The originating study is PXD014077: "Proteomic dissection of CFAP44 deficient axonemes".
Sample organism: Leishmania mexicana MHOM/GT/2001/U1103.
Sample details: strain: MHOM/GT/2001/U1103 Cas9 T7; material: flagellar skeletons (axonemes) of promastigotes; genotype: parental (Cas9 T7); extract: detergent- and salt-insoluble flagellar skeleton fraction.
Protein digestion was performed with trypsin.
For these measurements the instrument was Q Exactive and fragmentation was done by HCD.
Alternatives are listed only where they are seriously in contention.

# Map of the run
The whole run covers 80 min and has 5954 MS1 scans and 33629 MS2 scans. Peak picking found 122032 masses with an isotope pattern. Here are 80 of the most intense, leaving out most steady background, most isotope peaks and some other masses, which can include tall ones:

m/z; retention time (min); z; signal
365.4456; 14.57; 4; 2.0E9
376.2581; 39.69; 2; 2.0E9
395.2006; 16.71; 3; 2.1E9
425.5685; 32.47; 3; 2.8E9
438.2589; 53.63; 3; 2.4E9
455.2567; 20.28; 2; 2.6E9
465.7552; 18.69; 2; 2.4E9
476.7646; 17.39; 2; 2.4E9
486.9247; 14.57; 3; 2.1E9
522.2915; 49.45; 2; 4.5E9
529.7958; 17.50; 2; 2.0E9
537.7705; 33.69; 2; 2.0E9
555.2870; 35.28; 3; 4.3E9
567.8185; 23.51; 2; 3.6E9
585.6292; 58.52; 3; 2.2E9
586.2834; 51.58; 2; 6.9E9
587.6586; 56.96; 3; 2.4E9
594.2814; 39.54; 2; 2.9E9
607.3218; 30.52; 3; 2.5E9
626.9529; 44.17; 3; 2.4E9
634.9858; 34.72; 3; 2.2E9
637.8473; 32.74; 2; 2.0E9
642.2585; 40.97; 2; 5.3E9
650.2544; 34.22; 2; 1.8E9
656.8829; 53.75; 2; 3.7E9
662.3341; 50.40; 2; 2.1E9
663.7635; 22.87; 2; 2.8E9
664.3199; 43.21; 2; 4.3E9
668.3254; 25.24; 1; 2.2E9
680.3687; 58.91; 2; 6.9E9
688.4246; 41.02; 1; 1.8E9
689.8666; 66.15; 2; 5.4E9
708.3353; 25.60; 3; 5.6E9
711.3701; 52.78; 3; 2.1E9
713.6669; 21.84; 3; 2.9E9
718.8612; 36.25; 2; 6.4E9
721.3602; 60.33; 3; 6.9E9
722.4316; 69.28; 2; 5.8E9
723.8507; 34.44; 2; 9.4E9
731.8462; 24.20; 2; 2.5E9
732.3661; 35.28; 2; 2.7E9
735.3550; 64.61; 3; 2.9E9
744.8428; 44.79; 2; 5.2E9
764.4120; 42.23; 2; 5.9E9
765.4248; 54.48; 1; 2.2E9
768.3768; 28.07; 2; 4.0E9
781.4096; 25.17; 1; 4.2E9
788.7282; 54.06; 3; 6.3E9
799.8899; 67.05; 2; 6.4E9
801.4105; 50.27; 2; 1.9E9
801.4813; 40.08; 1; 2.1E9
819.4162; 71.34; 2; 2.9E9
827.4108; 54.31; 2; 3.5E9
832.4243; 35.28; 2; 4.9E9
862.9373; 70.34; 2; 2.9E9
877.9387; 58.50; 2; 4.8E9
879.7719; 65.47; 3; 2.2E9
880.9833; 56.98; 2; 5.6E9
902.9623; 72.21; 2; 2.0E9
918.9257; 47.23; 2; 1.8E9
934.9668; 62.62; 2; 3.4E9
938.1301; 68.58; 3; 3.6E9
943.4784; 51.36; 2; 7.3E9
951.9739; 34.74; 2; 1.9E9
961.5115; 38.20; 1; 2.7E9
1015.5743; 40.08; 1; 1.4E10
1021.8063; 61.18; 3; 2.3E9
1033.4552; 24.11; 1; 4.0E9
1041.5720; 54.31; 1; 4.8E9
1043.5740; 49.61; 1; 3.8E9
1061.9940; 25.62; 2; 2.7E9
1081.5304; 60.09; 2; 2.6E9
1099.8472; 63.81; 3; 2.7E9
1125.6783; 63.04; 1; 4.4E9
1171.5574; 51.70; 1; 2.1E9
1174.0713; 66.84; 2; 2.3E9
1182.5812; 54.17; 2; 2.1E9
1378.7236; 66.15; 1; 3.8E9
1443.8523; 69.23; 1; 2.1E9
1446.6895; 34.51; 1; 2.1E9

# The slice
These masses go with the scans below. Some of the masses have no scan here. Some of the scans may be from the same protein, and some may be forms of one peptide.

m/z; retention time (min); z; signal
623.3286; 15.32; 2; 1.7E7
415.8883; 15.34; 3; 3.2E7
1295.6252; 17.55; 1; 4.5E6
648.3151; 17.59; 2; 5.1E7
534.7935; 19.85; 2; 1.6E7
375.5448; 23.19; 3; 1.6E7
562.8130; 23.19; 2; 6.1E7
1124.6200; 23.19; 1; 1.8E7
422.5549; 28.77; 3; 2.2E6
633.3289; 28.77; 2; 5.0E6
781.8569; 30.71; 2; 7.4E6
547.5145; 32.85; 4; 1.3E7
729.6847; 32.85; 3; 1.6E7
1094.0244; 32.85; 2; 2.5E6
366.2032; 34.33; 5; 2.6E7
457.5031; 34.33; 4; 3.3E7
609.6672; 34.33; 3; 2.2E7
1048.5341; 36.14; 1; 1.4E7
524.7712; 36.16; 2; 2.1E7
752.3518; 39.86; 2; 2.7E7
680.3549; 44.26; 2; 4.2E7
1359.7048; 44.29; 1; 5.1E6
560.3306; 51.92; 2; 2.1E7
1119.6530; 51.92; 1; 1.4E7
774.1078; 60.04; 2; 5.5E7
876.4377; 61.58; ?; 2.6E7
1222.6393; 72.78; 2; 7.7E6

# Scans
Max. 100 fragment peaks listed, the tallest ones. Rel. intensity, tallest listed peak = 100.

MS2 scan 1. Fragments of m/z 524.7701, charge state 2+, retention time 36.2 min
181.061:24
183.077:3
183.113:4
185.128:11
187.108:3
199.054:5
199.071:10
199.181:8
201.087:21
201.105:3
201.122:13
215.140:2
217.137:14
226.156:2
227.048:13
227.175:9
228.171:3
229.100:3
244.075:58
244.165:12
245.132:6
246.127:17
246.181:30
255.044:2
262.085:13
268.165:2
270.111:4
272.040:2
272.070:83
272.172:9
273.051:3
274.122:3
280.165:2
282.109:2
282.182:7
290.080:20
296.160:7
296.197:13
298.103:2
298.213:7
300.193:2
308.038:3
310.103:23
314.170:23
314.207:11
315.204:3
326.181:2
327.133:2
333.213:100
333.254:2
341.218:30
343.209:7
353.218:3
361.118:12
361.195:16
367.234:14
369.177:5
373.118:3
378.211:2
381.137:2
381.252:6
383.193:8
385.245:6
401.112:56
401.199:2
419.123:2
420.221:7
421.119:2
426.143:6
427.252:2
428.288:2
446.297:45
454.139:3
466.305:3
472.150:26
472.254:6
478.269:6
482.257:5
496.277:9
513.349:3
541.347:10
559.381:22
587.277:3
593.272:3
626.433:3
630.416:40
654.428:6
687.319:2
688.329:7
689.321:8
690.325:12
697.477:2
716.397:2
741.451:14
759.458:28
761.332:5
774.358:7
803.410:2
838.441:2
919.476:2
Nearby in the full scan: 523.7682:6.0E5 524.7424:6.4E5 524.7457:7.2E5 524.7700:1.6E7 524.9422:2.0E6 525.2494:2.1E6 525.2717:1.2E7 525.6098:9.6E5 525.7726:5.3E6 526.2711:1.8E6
Candidates, best first:
#1 EC(cam)EALISVK, 99%
What each peak is: 183.077 int EA-H2O; 183.113 int IS-H2O; 185.128 int AL; 187.108 int SV; 199.181 int LI-CO; 201.087 int EA; 201.122 int IS; 215.140 y(4)-NH3(2+); 227.175 int LI; 228.171 y(2)-H2O; 246.181 y(2); 262.085 a(2); 272.070 b(2)-H2O; 282.182 int ISV-H2O; 290.080 b(2); 296.160 int EAL-H2O; 296.197 int LIS-H2O; 298.213 int ALI; 300.193 int ISV; 314.170 int EAL; 314.207 int LIS; 315.204 y(3)-H2O; 333.213 y(3); 361.118 int C(cam)EA; 385.245 int ALIS; 401.112 b(3)-H2O; 419.123 b(3); 427.252 int EALI; 428.288 y(4)-H2O; 446.297 y(4); 472.150 b(4)-H2O; 559.381 y(5); 630.416 y(6); 741.451 y(7)-H2O; 759.458 y(7)

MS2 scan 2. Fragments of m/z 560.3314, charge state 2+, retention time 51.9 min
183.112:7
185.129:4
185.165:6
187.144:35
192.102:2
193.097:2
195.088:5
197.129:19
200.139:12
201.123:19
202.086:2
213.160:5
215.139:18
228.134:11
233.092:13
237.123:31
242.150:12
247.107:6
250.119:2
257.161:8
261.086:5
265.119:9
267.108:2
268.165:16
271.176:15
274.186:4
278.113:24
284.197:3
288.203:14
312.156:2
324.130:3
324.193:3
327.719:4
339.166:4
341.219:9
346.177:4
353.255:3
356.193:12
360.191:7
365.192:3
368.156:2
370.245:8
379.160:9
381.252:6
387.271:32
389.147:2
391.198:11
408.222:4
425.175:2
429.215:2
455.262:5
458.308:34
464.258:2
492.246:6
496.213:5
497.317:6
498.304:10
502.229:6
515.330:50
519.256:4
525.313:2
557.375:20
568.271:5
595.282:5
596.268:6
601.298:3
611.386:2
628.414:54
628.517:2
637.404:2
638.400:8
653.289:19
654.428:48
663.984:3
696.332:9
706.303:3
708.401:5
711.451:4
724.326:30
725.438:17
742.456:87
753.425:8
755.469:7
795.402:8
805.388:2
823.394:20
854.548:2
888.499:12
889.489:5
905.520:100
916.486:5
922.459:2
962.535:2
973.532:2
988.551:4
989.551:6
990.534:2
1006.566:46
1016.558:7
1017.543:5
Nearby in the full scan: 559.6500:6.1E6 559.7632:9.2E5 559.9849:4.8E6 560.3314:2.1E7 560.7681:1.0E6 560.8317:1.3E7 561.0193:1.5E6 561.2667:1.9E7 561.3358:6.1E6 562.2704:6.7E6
Candidates, best first:
#1 LTYNLQVLR, 99%
What each peak is: 185.165 int VL-CO; 187.144 a(2); 197.129 b(2)-H2O; 200.139 int NL-CO; 213.160 int VL; 215.139 b(2); 228.134 int NL; 237.123 int TY-CO; 242.150 int LQ; 247.107 int TY-H2O; 250.119 int YN-CO; 265.119 int TY; 271.176 y(2)-NH3; 278.113 int YN; 288.203 y(2); 341.219 int LQV; 356.193 int NLQ; 360.191 b(3)-H2O; 370.245 y(3)-NH3; 379.160 int TYN; 387.271 y(3); 391.198 int YNL; 455.262 int NLQV; 492.246 b(4); 497.317 y(4)-H2O; 498.304 y(4)-NH3; 515.330 y(4); 519.256 int YNLQ; 611.386 y(5)-NH3; 628.414 y(5); 742.456 y(6); 888.499 y(7)-NH3; 905.520 y(7); 988.551 y(8)-H2O; 1006.566 y(8)

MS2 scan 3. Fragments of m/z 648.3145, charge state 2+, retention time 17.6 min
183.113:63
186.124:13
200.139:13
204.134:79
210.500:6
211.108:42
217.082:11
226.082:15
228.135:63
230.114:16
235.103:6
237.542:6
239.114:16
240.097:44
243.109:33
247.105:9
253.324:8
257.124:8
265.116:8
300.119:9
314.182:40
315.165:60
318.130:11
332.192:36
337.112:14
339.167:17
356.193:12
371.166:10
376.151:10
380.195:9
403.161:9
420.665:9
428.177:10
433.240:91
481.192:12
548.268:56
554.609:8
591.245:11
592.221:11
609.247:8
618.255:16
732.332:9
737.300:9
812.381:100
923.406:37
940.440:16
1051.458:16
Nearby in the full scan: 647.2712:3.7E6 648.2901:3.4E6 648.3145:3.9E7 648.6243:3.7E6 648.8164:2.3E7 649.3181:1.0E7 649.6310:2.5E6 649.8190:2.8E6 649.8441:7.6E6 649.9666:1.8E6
Candidates, best first:
#1 LNQQYTDTQGK, 99%
What each peak is: 186.124 y(2)-H2O; 200.139 a(2); 204.134 y(2); 211.108 b(2)-NH3; 217.082 int TD; 228.135 b(2); 230.114 int TQ; 243.109 int NQ; 247.105 int YT-H2O; 257.124 int QQ; 265.116 int YT; 300.119 int TDT-H2O; 314.182 y(3)-H2O; 315.165 y(3)-NH3; 318.130 int TDT; 332.192 y(3); 339.167 b(3)-NH3; 356.193 b(3); 371.166 int NQQ; 433.240 y(4); 481.192 int YTDT; 548.268 y(5); 812.381 y(7); 923.406 y(8)-NH3; 940.440 y(8); 1051.458 y(9)-NH3

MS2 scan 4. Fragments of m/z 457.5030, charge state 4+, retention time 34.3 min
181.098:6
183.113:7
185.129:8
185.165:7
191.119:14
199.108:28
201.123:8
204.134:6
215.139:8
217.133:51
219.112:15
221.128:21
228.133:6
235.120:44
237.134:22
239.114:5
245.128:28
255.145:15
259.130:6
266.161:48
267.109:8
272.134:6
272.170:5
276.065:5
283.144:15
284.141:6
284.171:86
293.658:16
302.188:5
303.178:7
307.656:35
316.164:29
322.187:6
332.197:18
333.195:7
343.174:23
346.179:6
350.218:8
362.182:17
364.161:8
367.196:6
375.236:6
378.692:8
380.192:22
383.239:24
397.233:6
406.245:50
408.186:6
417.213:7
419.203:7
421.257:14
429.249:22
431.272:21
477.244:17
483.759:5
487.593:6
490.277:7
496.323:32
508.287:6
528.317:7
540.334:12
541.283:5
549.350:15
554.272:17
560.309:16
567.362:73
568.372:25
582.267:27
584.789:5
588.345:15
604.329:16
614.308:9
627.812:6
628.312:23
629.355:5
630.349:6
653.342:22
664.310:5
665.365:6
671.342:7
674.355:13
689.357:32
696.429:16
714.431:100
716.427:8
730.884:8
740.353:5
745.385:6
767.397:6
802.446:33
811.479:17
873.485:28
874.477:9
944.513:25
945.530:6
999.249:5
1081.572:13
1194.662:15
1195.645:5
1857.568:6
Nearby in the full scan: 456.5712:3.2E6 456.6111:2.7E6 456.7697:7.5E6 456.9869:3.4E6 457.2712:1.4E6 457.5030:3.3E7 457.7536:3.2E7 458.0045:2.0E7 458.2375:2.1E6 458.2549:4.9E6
Candidates, best first:
#1 LGVPHELHAALEEQRK, 90%
What each peak is: 431.272 y(3); 487.593 y(12)(3+); 541.283 y(9)(2+); 560.309 y(4); 653.342 y(11)-H2O(2+); 671.342 y(5)-H2O; 689.357 y(5); 730.884 y(12)(2+); 802.446 y(6); 873.485 y(7); 944.513 y(8); 1081.572 y(9); 1194.662 y(10)

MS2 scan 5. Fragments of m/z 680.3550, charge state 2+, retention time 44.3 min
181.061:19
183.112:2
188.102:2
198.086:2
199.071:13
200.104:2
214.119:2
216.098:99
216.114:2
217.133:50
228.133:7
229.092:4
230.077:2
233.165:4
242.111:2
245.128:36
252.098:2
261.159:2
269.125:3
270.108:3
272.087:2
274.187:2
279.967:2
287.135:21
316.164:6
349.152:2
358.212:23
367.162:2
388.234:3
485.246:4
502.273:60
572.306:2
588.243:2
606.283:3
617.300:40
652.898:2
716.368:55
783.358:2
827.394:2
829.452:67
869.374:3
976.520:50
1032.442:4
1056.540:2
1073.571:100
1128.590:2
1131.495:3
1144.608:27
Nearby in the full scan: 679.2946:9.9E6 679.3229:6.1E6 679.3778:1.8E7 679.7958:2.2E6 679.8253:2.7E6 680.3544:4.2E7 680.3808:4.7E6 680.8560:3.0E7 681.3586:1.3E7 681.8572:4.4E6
Candidates, best first:
#1 SQAPFLVDNNVR, 99%
What each peak is: 188.102 a(2); 198.086 b(2)-H2O; 199.071 b(2)-NH3; 200.104 int QA; 214.119 int NV; 216.098 b(2); 217.133 int PF-CO; 229.092 int NN; 230.077 int DN; 233.165 int FL-CO; 245.128 int PF; 261.159 int FL; 269.125 b(3)-H2O; 270.108 b(3)-NH3; 274.187 y(2); 287.135 b(3); 316.164 int APF; 358.212 int PFL; 367.162 b(4)-NH3; 388.234 y(3); 485.246 y(4)-NH3; 502.273 y(4); 572.306 int PFLVD; 617.300 y(5); 716.368 y(6); 829.452 y(7); 976.520 y(8); 1056.540 y(9)-NH3; 1073.571 y(9); 1144.608 y(10)

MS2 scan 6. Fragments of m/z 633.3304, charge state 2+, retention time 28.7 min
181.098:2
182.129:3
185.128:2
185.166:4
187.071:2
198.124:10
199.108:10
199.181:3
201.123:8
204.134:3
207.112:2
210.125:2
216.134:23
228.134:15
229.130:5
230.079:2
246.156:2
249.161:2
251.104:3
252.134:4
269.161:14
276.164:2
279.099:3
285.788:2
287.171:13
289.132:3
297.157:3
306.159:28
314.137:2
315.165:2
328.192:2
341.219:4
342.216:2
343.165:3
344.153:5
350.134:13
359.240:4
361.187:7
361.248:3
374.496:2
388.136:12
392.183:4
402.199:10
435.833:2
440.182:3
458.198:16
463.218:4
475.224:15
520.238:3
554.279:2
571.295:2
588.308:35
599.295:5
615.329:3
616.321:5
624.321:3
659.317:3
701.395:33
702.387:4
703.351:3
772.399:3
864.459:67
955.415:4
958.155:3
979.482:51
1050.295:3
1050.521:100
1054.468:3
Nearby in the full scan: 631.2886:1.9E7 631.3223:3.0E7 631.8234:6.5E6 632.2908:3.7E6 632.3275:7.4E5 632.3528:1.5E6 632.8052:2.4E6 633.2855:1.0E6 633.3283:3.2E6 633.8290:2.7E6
Candidates, best first:
#1 SKADYLLNGER, 99%
What each peak is: 187.071 int AD; 198.124 b(2)-H2O; 199.108 b(2)-NH3; 216.134 b(2); 228.134 int LN; 251.104 int DY-CO; 269.161 b(3)-H2O; 279.099 int DY; 287.171 b(3); 315.165 int KAD; 341.219 int LLN; 344.153 y(3)-NH3; 350.134 int ADY; 361.187 y(3); 392.183 int DYL; 402.199 b(4); 458.198 y(4)-NH3; 463.218 int ADYL; 475.224 y(4); 588.308 y(5); 624.321 p-H2O(2+); 701.395 y(6); 864.459 y(7); 979.482 y(8); 1050.521 y(9)

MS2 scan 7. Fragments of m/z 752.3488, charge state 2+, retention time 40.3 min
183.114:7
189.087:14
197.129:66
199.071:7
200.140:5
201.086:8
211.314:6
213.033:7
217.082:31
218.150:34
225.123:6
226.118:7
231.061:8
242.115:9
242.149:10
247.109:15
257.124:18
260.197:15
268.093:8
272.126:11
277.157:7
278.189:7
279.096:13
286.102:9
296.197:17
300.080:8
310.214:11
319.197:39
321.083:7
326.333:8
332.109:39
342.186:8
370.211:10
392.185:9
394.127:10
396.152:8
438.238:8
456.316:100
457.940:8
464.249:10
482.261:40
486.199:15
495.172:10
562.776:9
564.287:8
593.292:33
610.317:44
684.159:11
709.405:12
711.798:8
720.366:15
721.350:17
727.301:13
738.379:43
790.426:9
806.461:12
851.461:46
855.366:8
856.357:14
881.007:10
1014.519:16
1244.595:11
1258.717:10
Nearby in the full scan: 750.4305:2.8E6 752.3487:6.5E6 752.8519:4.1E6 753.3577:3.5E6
Candidates, best first:
#1 ASTDDYLQQYTAK, 99%
What each peak is: 200.140 y(2)-H2O; 218.150 y(2); 242.115 b(3)-H2O; 319.197 y(3); 332.109 int TDD; 370.211 int LQQ; 394.127 int DDY; 464.249 y(4)-H2O; 482.261 y(4); 495.172 int TDDY; 593.292 y(5)-NH3; 610.317 y(5); 720.366 y(6)-H2O; 721.350 y(6)-NH3; 738.379 y(6); 851.461 y(7); 1014.519 y(8)

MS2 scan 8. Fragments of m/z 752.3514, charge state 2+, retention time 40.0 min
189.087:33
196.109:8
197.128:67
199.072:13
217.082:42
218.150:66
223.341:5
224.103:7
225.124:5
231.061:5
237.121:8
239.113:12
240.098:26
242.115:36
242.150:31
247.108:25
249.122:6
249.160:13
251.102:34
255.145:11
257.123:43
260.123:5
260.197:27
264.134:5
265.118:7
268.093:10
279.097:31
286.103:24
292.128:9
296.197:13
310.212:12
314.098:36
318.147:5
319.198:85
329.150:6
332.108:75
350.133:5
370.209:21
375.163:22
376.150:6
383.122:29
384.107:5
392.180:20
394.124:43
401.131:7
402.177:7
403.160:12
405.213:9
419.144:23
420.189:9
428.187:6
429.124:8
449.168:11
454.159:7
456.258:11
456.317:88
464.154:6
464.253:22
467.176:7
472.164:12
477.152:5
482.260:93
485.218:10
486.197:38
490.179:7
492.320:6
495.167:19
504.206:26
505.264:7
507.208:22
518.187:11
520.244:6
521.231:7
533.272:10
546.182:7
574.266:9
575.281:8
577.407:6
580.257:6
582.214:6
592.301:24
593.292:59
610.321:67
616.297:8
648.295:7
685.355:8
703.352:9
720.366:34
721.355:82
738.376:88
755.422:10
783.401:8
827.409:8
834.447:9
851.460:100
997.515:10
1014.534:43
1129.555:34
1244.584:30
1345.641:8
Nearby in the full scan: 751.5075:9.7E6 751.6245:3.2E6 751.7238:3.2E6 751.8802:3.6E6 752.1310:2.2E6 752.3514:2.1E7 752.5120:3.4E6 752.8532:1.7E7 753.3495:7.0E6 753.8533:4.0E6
Same precursor as scan 7 and at about the same time. Shared peaks include that scan's y(2), y(3), y(4), y(5), y(6), y(7) and y(8).
Candidates, best first:
#1 ASTDDYLQQYTAK, 99%
What each peak is: 189.087 int ST; 199.072 int TD-H2O; 217.082 int TD; 218.150 y(2); 231.061 int DD; 242.115 b(3)-H2O; 242.150 int LQ; 247.108 int YT-H2O; 251.102 int DY-CO; 257.123 int QQ; 260.123 b(3); 264.134 int QY-CO; 265.118 int YT; 279.097 int DY; 292.128 int QY; 314.098 int TDD-H2O; 319.198 y(3); 332.108 int TDD; 370.209 int LQQ; 392.180 int DYL; 394.124 int DDY; 405.213 int YLQ; 419.144 int STDD; 420.189 int QQY; 464.253 y(4)-H2O; 472.164 b(5)-H2O; 482.260 y(4); 490.179 b(5); 507.208 int DDYL; 520.244 int DYLQ; 533.272 int YLQQ; 592.301 y(5)-H2O; 593.292 y(5)-NH3; 610.321 y(5); 720.366 y(6)-H2O; 721.355 y(6)-NH3; 738.376 y(6); 834.447 y(7)-NH3; 851.460 y(7); 997.515 y(8)-NH3; 1014.534 y(8); 1129.555 y(9); 1244.584 y(10); 1345.641 y(11)

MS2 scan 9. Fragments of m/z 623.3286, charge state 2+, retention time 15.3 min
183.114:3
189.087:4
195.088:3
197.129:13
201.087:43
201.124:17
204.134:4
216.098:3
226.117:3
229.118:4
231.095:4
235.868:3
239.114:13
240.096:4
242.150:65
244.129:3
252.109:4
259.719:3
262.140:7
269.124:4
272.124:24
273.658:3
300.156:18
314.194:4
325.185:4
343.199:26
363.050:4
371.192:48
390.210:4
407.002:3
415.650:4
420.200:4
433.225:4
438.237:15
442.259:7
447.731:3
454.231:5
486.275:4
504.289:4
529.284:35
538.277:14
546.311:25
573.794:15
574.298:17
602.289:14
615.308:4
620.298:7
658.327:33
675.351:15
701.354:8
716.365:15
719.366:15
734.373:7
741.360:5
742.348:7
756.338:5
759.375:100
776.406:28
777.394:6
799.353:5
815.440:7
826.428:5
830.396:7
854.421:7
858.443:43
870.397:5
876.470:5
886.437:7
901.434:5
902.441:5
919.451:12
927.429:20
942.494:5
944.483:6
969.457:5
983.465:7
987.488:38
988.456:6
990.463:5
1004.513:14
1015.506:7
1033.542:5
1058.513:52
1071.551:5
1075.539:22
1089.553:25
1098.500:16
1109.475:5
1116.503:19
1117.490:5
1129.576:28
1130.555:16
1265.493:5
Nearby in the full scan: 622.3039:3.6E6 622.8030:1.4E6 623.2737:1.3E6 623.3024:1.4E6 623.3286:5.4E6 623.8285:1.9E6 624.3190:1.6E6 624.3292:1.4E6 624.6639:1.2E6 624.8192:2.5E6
Candidates, best first:
#1 VAAEVTESQRR, 99%
What each peak is: 183.114 int VT-H2O; 201.087 int AE; 201.124 int VT; 216.098 int SQ; 229.118 int EV; 231.095 int TE; 242.150 b(3); 272.124 int AAE; 300.156 int AEV; 314.194 y(2)-NH3; 343.199 a(4); 371.192 b(4); 438.237 y(7)(2+); 442.259 y(3)-NH3; 529.284 y(4)-NH3; 538.277 y(9)(2+); 546.311 y(4); 573.794 y(10)(2+); 574.298 y(10)(2+) M+1; 658.327 y(5)-NH3; 675.351 y(5); 759.375 y(6)-NH3; 776.406 y(6); 858.443 y(7)-NH3; 987.488 y(8)-NH3; 1004.513 y(8); 1058.513 y(9)-NH3; 1071.551 b(10); 1075.539 y(9)

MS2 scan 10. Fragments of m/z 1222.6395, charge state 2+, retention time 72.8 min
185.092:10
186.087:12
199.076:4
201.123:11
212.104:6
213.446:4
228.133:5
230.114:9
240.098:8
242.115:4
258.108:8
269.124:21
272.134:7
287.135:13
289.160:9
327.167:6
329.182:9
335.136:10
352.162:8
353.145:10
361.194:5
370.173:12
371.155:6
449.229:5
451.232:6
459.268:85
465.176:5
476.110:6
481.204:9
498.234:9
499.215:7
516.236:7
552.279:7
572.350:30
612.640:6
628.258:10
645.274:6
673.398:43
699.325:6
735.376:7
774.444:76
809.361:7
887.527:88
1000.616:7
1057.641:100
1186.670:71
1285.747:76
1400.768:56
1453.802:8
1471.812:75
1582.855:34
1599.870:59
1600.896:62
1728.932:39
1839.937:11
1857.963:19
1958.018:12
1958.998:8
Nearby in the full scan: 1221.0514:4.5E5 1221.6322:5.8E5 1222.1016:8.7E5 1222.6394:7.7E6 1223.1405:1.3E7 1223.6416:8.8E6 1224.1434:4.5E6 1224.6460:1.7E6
Candidates, best first:
#1 SIQGTTQEQADVEGILTTLGLNR, 99%
What each peak is: 186.087 int QG; 201.123 b(2); 212.104 int TQ-H2O; 228.133 int LN; 230.114 int TQ; 240.098 int QE-H2O; 258.108 int QE; 269.124 int QGT-H2O; 272.134 y(2)-NH3; 287.135 int QGT; 289.160 y(2); 329.182 b(3); 459.268 y(4); 572.350 y(5); 673.398 y(6); 699.325 b(7)-NH3; 774.444 y(7); 887.527 y(8); 1000.616 y(9); 1057.641 y(10); 1186.670 y(11); 1285.747 y(12); 1400.768 y(13); 1453.802 y(14)-H2O; 1471.812 y(14); 1582.855 y(15)-NH3; 1599.870 y(15); 1839.937 y(17)-NH3; 1958.018 y(18)

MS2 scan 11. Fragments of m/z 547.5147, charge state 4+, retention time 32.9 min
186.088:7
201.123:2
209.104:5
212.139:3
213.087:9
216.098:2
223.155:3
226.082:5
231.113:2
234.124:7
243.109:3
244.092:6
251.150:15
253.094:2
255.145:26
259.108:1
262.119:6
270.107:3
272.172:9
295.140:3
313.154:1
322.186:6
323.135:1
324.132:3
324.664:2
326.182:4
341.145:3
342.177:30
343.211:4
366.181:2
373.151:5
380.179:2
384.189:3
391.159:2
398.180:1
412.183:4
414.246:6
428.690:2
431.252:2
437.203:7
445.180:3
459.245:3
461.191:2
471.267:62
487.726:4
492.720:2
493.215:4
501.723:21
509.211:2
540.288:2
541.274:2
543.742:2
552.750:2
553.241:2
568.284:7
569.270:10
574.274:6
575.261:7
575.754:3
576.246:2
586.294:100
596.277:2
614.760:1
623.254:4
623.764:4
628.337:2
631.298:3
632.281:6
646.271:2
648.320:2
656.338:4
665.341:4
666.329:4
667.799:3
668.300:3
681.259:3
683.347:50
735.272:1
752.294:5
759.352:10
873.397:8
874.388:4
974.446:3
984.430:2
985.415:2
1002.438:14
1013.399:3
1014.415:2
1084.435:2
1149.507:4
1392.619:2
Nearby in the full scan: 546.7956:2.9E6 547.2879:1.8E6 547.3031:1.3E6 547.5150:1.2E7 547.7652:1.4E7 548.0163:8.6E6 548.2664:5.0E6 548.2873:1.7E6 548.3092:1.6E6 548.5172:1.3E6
Candidates, best first:
#1 LHAHDGQNEFNAGLPN(deam)GAAPR, 99%
What each peak is: 186.088 int GQ; 209.104 int HA; 213.087 int PN(deam); 216.098 int NE-CO; 223.155 a(2); 226.082 int NE-H2O; 234.124 int FN-CO; 243.109 int QN; 244.092 int NE; 251.150 b(2); 253.094 int HD; 255.145 y(2)-NH3; 262.119 int FN; 270.107 int PN(deam)G; 272.172 y(2); 322.186 b(3); 324.132 int AHD; 326.182 y(3)-NH3; 341.145 int PN(deam)GA; 342.177 y(7)(2+); 343.211 y(3); 373.151 int NEF-H2O; 380.179 b(7)(2+); 391.159 int NEF; 412.183 int PN(deam)GAA; 414.246 y(4); 428.690 b(8)-NH3(2+); 431.252 a(4); 437.203 b(8)(2+); 459.245 b(4); 461.191 int HAHD; 471.267 y(5); 492.720 b(9)-H2O(2+); 493.215 b(9)-NH3(2+); 501.723 b(9)(2+); 569.270 y(6)-NH3; 574.274 b(5); 575.261 b(10)(2+); 586.294 y(6); 623.764 b(11)-NH3(2+); 631.298 b(6); 632.281 b(11)(2+); 667.799 b(12)(2+); 668.300 b(12)(2+) M+1; 683.347 y(7); 759.352 b(7); 873.397 b(8); 974.446 a(9); 984.430 b(9)-H2O; 985.415 b(9)-NH3; 1002.438 b(9); 1149.507 b(10)

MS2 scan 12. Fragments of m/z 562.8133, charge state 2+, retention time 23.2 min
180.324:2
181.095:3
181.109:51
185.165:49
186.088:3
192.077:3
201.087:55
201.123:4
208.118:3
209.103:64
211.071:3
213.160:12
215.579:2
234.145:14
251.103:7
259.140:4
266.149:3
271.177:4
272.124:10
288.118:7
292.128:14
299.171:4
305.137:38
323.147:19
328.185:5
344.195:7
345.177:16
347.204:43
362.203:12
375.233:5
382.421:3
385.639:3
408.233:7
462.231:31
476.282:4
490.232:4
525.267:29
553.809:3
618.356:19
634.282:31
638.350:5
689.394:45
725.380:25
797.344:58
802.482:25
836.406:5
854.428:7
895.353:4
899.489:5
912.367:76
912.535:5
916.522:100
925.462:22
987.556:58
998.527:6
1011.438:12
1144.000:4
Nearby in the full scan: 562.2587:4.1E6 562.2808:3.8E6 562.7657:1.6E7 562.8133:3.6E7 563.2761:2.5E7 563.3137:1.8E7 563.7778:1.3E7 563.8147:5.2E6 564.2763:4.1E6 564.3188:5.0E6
Candidates, best first:
#1 HANIAAATSIR, 99%
What each peak is: 181.109 a(2); 186.088 int AN; 201.123 int SI; 209.103 b(2); 271.177 y(2)-NH3; 299.171 int ANI; 305.137 b(3)-H2O; 323.147 b(3); 375.233 y(3); 476.282 y(4); 553.809 p-H2O(2+); 618.356 y(6); 689.394 y(7); 802.482 y(8); 899.489 y(9)-NH3; 916.522 y(9); 987.556 y(10)
Looks chimeric with: AEAESLYQSK, charge 2, m/z 563.28; its peaks: 201.087 b(2); 234.145 y(2); 272.124 b(3); 362.203 y(3); 525.267 y(4); 638.350 y(5); 725.380 y(6); 854.428 y(7); 925.462 y(8)

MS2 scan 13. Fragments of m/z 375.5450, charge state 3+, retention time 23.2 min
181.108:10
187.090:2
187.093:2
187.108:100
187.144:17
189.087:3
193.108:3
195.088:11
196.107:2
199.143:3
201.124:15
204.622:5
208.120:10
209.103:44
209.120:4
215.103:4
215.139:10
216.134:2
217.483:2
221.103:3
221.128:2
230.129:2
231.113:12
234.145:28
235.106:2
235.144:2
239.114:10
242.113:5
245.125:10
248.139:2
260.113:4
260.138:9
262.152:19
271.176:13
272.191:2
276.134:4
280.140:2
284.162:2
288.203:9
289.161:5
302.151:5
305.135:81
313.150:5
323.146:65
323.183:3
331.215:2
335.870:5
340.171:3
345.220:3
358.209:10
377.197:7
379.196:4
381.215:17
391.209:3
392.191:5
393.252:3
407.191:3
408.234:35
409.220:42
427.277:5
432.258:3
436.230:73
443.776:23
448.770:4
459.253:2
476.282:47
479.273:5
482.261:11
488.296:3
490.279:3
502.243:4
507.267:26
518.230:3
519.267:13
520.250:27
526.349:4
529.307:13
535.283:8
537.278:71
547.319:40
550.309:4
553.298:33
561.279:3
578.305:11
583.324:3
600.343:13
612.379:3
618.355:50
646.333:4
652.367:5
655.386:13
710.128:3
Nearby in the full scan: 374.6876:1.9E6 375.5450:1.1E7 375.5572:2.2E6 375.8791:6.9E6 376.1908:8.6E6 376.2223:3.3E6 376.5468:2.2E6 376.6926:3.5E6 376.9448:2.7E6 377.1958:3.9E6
Same neutral mass as scan 12, at another charge and at about the same time. The peaks in common include that scan's b(2), b(3), y(4) and y(6).
Candidates, best first:
#1 HANIAAATSIR, 99%
What each peak is: 181.108 a(2); 189.087 int TS; 201.124 int SI; 209.103 b(2); 230.129 y(4)-NH3(2+); 271.176 y(2)-NH3; 288.203 y(2); 305.135 b(3)-H2O; 323.146 b(3); 358.209 y(3)-NH3; 408.234 a(4); 436.230 b(4); 459.253 y(4)-NH3; 476.282 y(4); 479.273 a(5); 507.267 b(5); 529.307 y(5)-H2O; 547.319 y(5); 550.309 a(6); 561.279 b(6)-NH3; 578.305 b(6); 600.343 y(6)-H2O; 618.355 y(6)

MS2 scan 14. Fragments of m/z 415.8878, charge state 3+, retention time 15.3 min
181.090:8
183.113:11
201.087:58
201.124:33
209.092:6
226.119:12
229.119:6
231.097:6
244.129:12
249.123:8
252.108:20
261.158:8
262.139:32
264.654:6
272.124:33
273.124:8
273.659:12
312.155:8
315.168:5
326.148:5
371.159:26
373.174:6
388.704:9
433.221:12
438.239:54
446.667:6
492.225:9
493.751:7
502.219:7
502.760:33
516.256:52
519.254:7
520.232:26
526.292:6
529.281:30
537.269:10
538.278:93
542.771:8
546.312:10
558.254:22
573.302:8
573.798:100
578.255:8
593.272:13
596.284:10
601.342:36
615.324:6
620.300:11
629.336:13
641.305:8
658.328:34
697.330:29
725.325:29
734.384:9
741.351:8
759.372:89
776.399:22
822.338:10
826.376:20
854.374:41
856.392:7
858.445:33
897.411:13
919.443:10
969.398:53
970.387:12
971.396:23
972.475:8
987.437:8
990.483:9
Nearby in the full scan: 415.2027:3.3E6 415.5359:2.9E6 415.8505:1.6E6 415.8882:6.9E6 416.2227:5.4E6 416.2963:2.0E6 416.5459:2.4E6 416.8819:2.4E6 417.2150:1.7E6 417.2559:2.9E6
The same neutral mass as scan 9, at another charge and at about the same time. Shared peaks include that scan's y(4), y(6), y(7)(2+), y(9)(2+) and y(10)(2+).
Candidates, best first:
#1 VAAEVTESQRR, 90%
What each peak is: 264.654 y(4)-H2O(2+); 272.124 int AAE; 273.659 y(4)(2+); 388.704 y(6)(2+); 438.239 y(7)(2+); 493.751 y(8)-H2O(2+); 502.760 y(8)(2+); 529.281 y(4)-NH3; 538.278 y(9)(2+); 546.312 y(4); 573.798 y(10)(2+); 658.328 y(5)-NH3; 759.372 y(6)-NH3; 776.399 y(6); 858.445 y(7)-NH3

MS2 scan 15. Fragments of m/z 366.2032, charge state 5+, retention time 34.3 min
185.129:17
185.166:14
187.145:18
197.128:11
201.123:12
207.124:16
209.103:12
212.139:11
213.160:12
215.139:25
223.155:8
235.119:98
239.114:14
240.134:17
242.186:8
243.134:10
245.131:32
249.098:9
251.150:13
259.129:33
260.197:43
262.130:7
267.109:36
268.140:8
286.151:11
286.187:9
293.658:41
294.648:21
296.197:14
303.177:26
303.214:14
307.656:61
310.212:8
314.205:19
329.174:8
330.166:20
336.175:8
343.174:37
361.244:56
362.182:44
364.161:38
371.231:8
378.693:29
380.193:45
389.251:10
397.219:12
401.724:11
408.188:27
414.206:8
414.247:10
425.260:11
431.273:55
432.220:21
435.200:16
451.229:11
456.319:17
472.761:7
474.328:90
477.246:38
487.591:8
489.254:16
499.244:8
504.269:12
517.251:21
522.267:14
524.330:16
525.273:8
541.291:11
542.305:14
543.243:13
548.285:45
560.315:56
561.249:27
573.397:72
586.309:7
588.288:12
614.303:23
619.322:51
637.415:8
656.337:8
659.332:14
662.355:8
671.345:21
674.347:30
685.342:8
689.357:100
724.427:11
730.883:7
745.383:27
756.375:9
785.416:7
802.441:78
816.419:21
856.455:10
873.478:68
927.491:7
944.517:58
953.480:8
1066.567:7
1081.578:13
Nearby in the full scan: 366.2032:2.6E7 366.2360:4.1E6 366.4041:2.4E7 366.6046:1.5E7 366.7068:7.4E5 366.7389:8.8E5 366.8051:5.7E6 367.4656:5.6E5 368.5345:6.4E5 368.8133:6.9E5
The same neutral mass as scan 4, at another charge and at about the same time. Shared peaks include that scan's y(5), y(6), y(7), y(8), y(9), y(9)(2+), y(12)(2+) and y(12)(3+).
Candidates, best first:
#1 LGVPHELHAALEEQRK, 99%
What each peak is: 242.186 a(3); 286.187 y(2)-NH3; 303.214 y(2); 336.175 y(5)-H2O(2+); 362.182 int HEL-H2O; 364.161 int PHE; 380.193 int HEL; 401.724 y(6)(2+); 414.206 int EQR; 414.247 y(3)-NH3; 431.273 y(3); 451.229 int ELHA; 472.761 y(8)(2+); 477.246 int PHEL; 487.591 y(12)(3+); 504.269 b(10)-H2O(2+); 517.251 int HELH; 541.291 y(9)(2+); 542.305 y(4)-H2O; 560.315 y(4); 614.303 int PHELH; 662.355 y(11)(2+); 671.345 y(5)-H2O; 685.342 int PHELHA; 689.357 y(5); 730.883 y(12)(2+); 785.416 y(6)-NH3; 802.441 y(6); 856.455 y(7)-NH3; 873.478 y(7); 927.491 y(8)-NH3; 944.517 y(8); 1081.578 y(9)

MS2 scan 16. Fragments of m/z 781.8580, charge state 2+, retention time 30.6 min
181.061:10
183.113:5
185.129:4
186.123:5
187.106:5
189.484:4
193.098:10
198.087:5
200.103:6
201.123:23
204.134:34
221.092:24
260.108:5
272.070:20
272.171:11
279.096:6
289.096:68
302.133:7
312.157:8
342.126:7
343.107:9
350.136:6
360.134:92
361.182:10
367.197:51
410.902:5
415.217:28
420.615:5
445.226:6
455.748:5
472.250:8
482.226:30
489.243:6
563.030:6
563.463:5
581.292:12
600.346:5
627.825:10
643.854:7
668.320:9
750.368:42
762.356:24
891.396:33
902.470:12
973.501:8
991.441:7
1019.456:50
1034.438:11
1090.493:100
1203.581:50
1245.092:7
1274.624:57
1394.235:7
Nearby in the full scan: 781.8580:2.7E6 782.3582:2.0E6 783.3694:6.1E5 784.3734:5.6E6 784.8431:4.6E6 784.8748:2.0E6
Candidates, best first:
#1 C(cam)QALAQEC(cam)LQADR, 99%
What each peak is: 185.129 int AL; 200.103 int QA; 272.070 b(2)-NH3; 289.096 b(2); 342.126 b(3)-H2O; 343.107 b(3)-NH3; 360.134 b(3); 361.182 y(3); 489.243 y(4); 762.356 y(6); 891.396 y(7); 1019.456 y(8); 1090.493 y(9); 1203.581 y(10); 1274.624 y(11)

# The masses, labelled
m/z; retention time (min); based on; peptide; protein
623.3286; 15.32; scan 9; VAAEVTESQRR; Dynein regulatory complex protein 1 C-terminal domain-containing protein (E9AU95)
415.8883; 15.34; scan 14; VAAEVTESQRR; Dynein regulatory complex protein 1 C-terminal domain-containing protein (E9AU95)
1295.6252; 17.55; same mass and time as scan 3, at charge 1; LNQQYTDTQGK; Dynein regulatory complex protein 1 C-terminal domain-containing protein (E9AU95)
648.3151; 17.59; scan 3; LNQQYTDTQGK; Dynein regulatory complex protein 1 C-terminal domain-containing protein (E9AU95)
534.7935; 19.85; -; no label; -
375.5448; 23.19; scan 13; HANIAAATSIR; Dynein regulatory complex protein 1 C-terminal domain-containing protein (E9AU95)
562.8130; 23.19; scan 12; HANIAAATSIR; Dynein regulatory complex protein 1 C-terminal domain-containing protein (E9AU95)
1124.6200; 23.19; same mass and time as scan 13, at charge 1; HANIAAATSIR; Dynein regulatory complex protein 1 C-terminal domain-containing protein (E9AU95)
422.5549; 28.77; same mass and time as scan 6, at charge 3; SKADYLLNGER; Dynein regulatory complex protein 1 C-terminal domain-containing protein (E9AU95)
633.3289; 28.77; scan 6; SKADYLLNGER; Dynein regulatory complex protein 1 C-terminal domain-containing protein (E9AU95)
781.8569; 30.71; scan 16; C(cam)QALAQEC(cam)LQADR; Dynein regulatory complex protein 1 C-terminal domain-containing protein (E9AU95)
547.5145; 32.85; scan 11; LHAHDGQNEFNAGLPN(deam)GAAPR; Dynein regulatory complex protein 1 C-terminal domain-containing protein (E9AU95)
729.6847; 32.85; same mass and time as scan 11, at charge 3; LHAHDGQNEFNAGLPN(deam)GAAPR; Dynein regulatory complex protein 1 C-terminal domain-containing protein (E9AU95)
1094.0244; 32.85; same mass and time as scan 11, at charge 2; LHAHDGQNEFNAGLPN(deam)GAAPR; Dynein regulatory complex protein 1 C-terminal domain-containing protein (E9AU95)
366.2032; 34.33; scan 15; LGVPHELHAALEEQRK; Dynein regulatory complex protein 1 C-terminal domain-containing protein (E9AU95)
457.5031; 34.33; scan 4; LGVPHELHAALEEQRK; Dynein regulatory complex protein 1 C-terminal domain-containing protein (E9AU95)
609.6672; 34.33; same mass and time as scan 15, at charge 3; LGVPHELHAALEEQRK; Dynein regulatory complex protein 1 C-terminal domain-containing protein (E9AU95)
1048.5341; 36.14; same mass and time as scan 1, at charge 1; EC(cam)EALISVK; Dynein regulatory complex protein 1 C-terminal domain-containing protein (E9AU95)
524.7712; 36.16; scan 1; EC(cam)EALISVK; Dynein regulatory complex protein 1 C-terminal domain-containing protein (E9AU95)
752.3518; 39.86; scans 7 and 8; ASTDDYLQQYTAK; Dynein regulatory complex protein 1 C-terminal domain-containing protein (E9AU95)
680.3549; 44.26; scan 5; SQAPFLVDNNVR; Dynein regulatory complex protein 1 C-terminal domain-containing protein (E9AU95)
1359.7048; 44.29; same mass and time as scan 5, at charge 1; SQAPFLVDNNVR; Dynein regulatory complex protein 1 C-terminal domain-containing protein (E9AU95)
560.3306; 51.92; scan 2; LTYNLQVLR; Dynein regulatory complex protein 1 C-terminal domain-containing protein (E9AU95)
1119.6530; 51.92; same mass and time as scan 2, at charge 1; LTYNLQVLR; Dynein regulatory complex protein 1 C-terminal domain-containing protein (E9AU95)
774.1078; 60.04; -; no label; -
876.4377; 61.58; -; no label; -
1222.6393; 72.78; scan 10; SIQGTTQEQADVEGILTTLGLNR; Dynein regulatory complex protein 1 C-terminal domain-containing protein (E9AU95)

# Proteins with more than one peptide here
- Scans 1, 2, 3, 4, 5, 6, 7, 8, 9, 10, 11, 12, 13, 14, 15 and 16: 12 peptides of Dynein regulatory complex protein 1 C-terminal domain-containing protein (LMXM_36_6590, E9AU95). These scans cover residues 23-43, 62-83, 119-143, 181-193, 277-296, 348-358, 381-393, 451-462 and 467-489 of its 648 residues.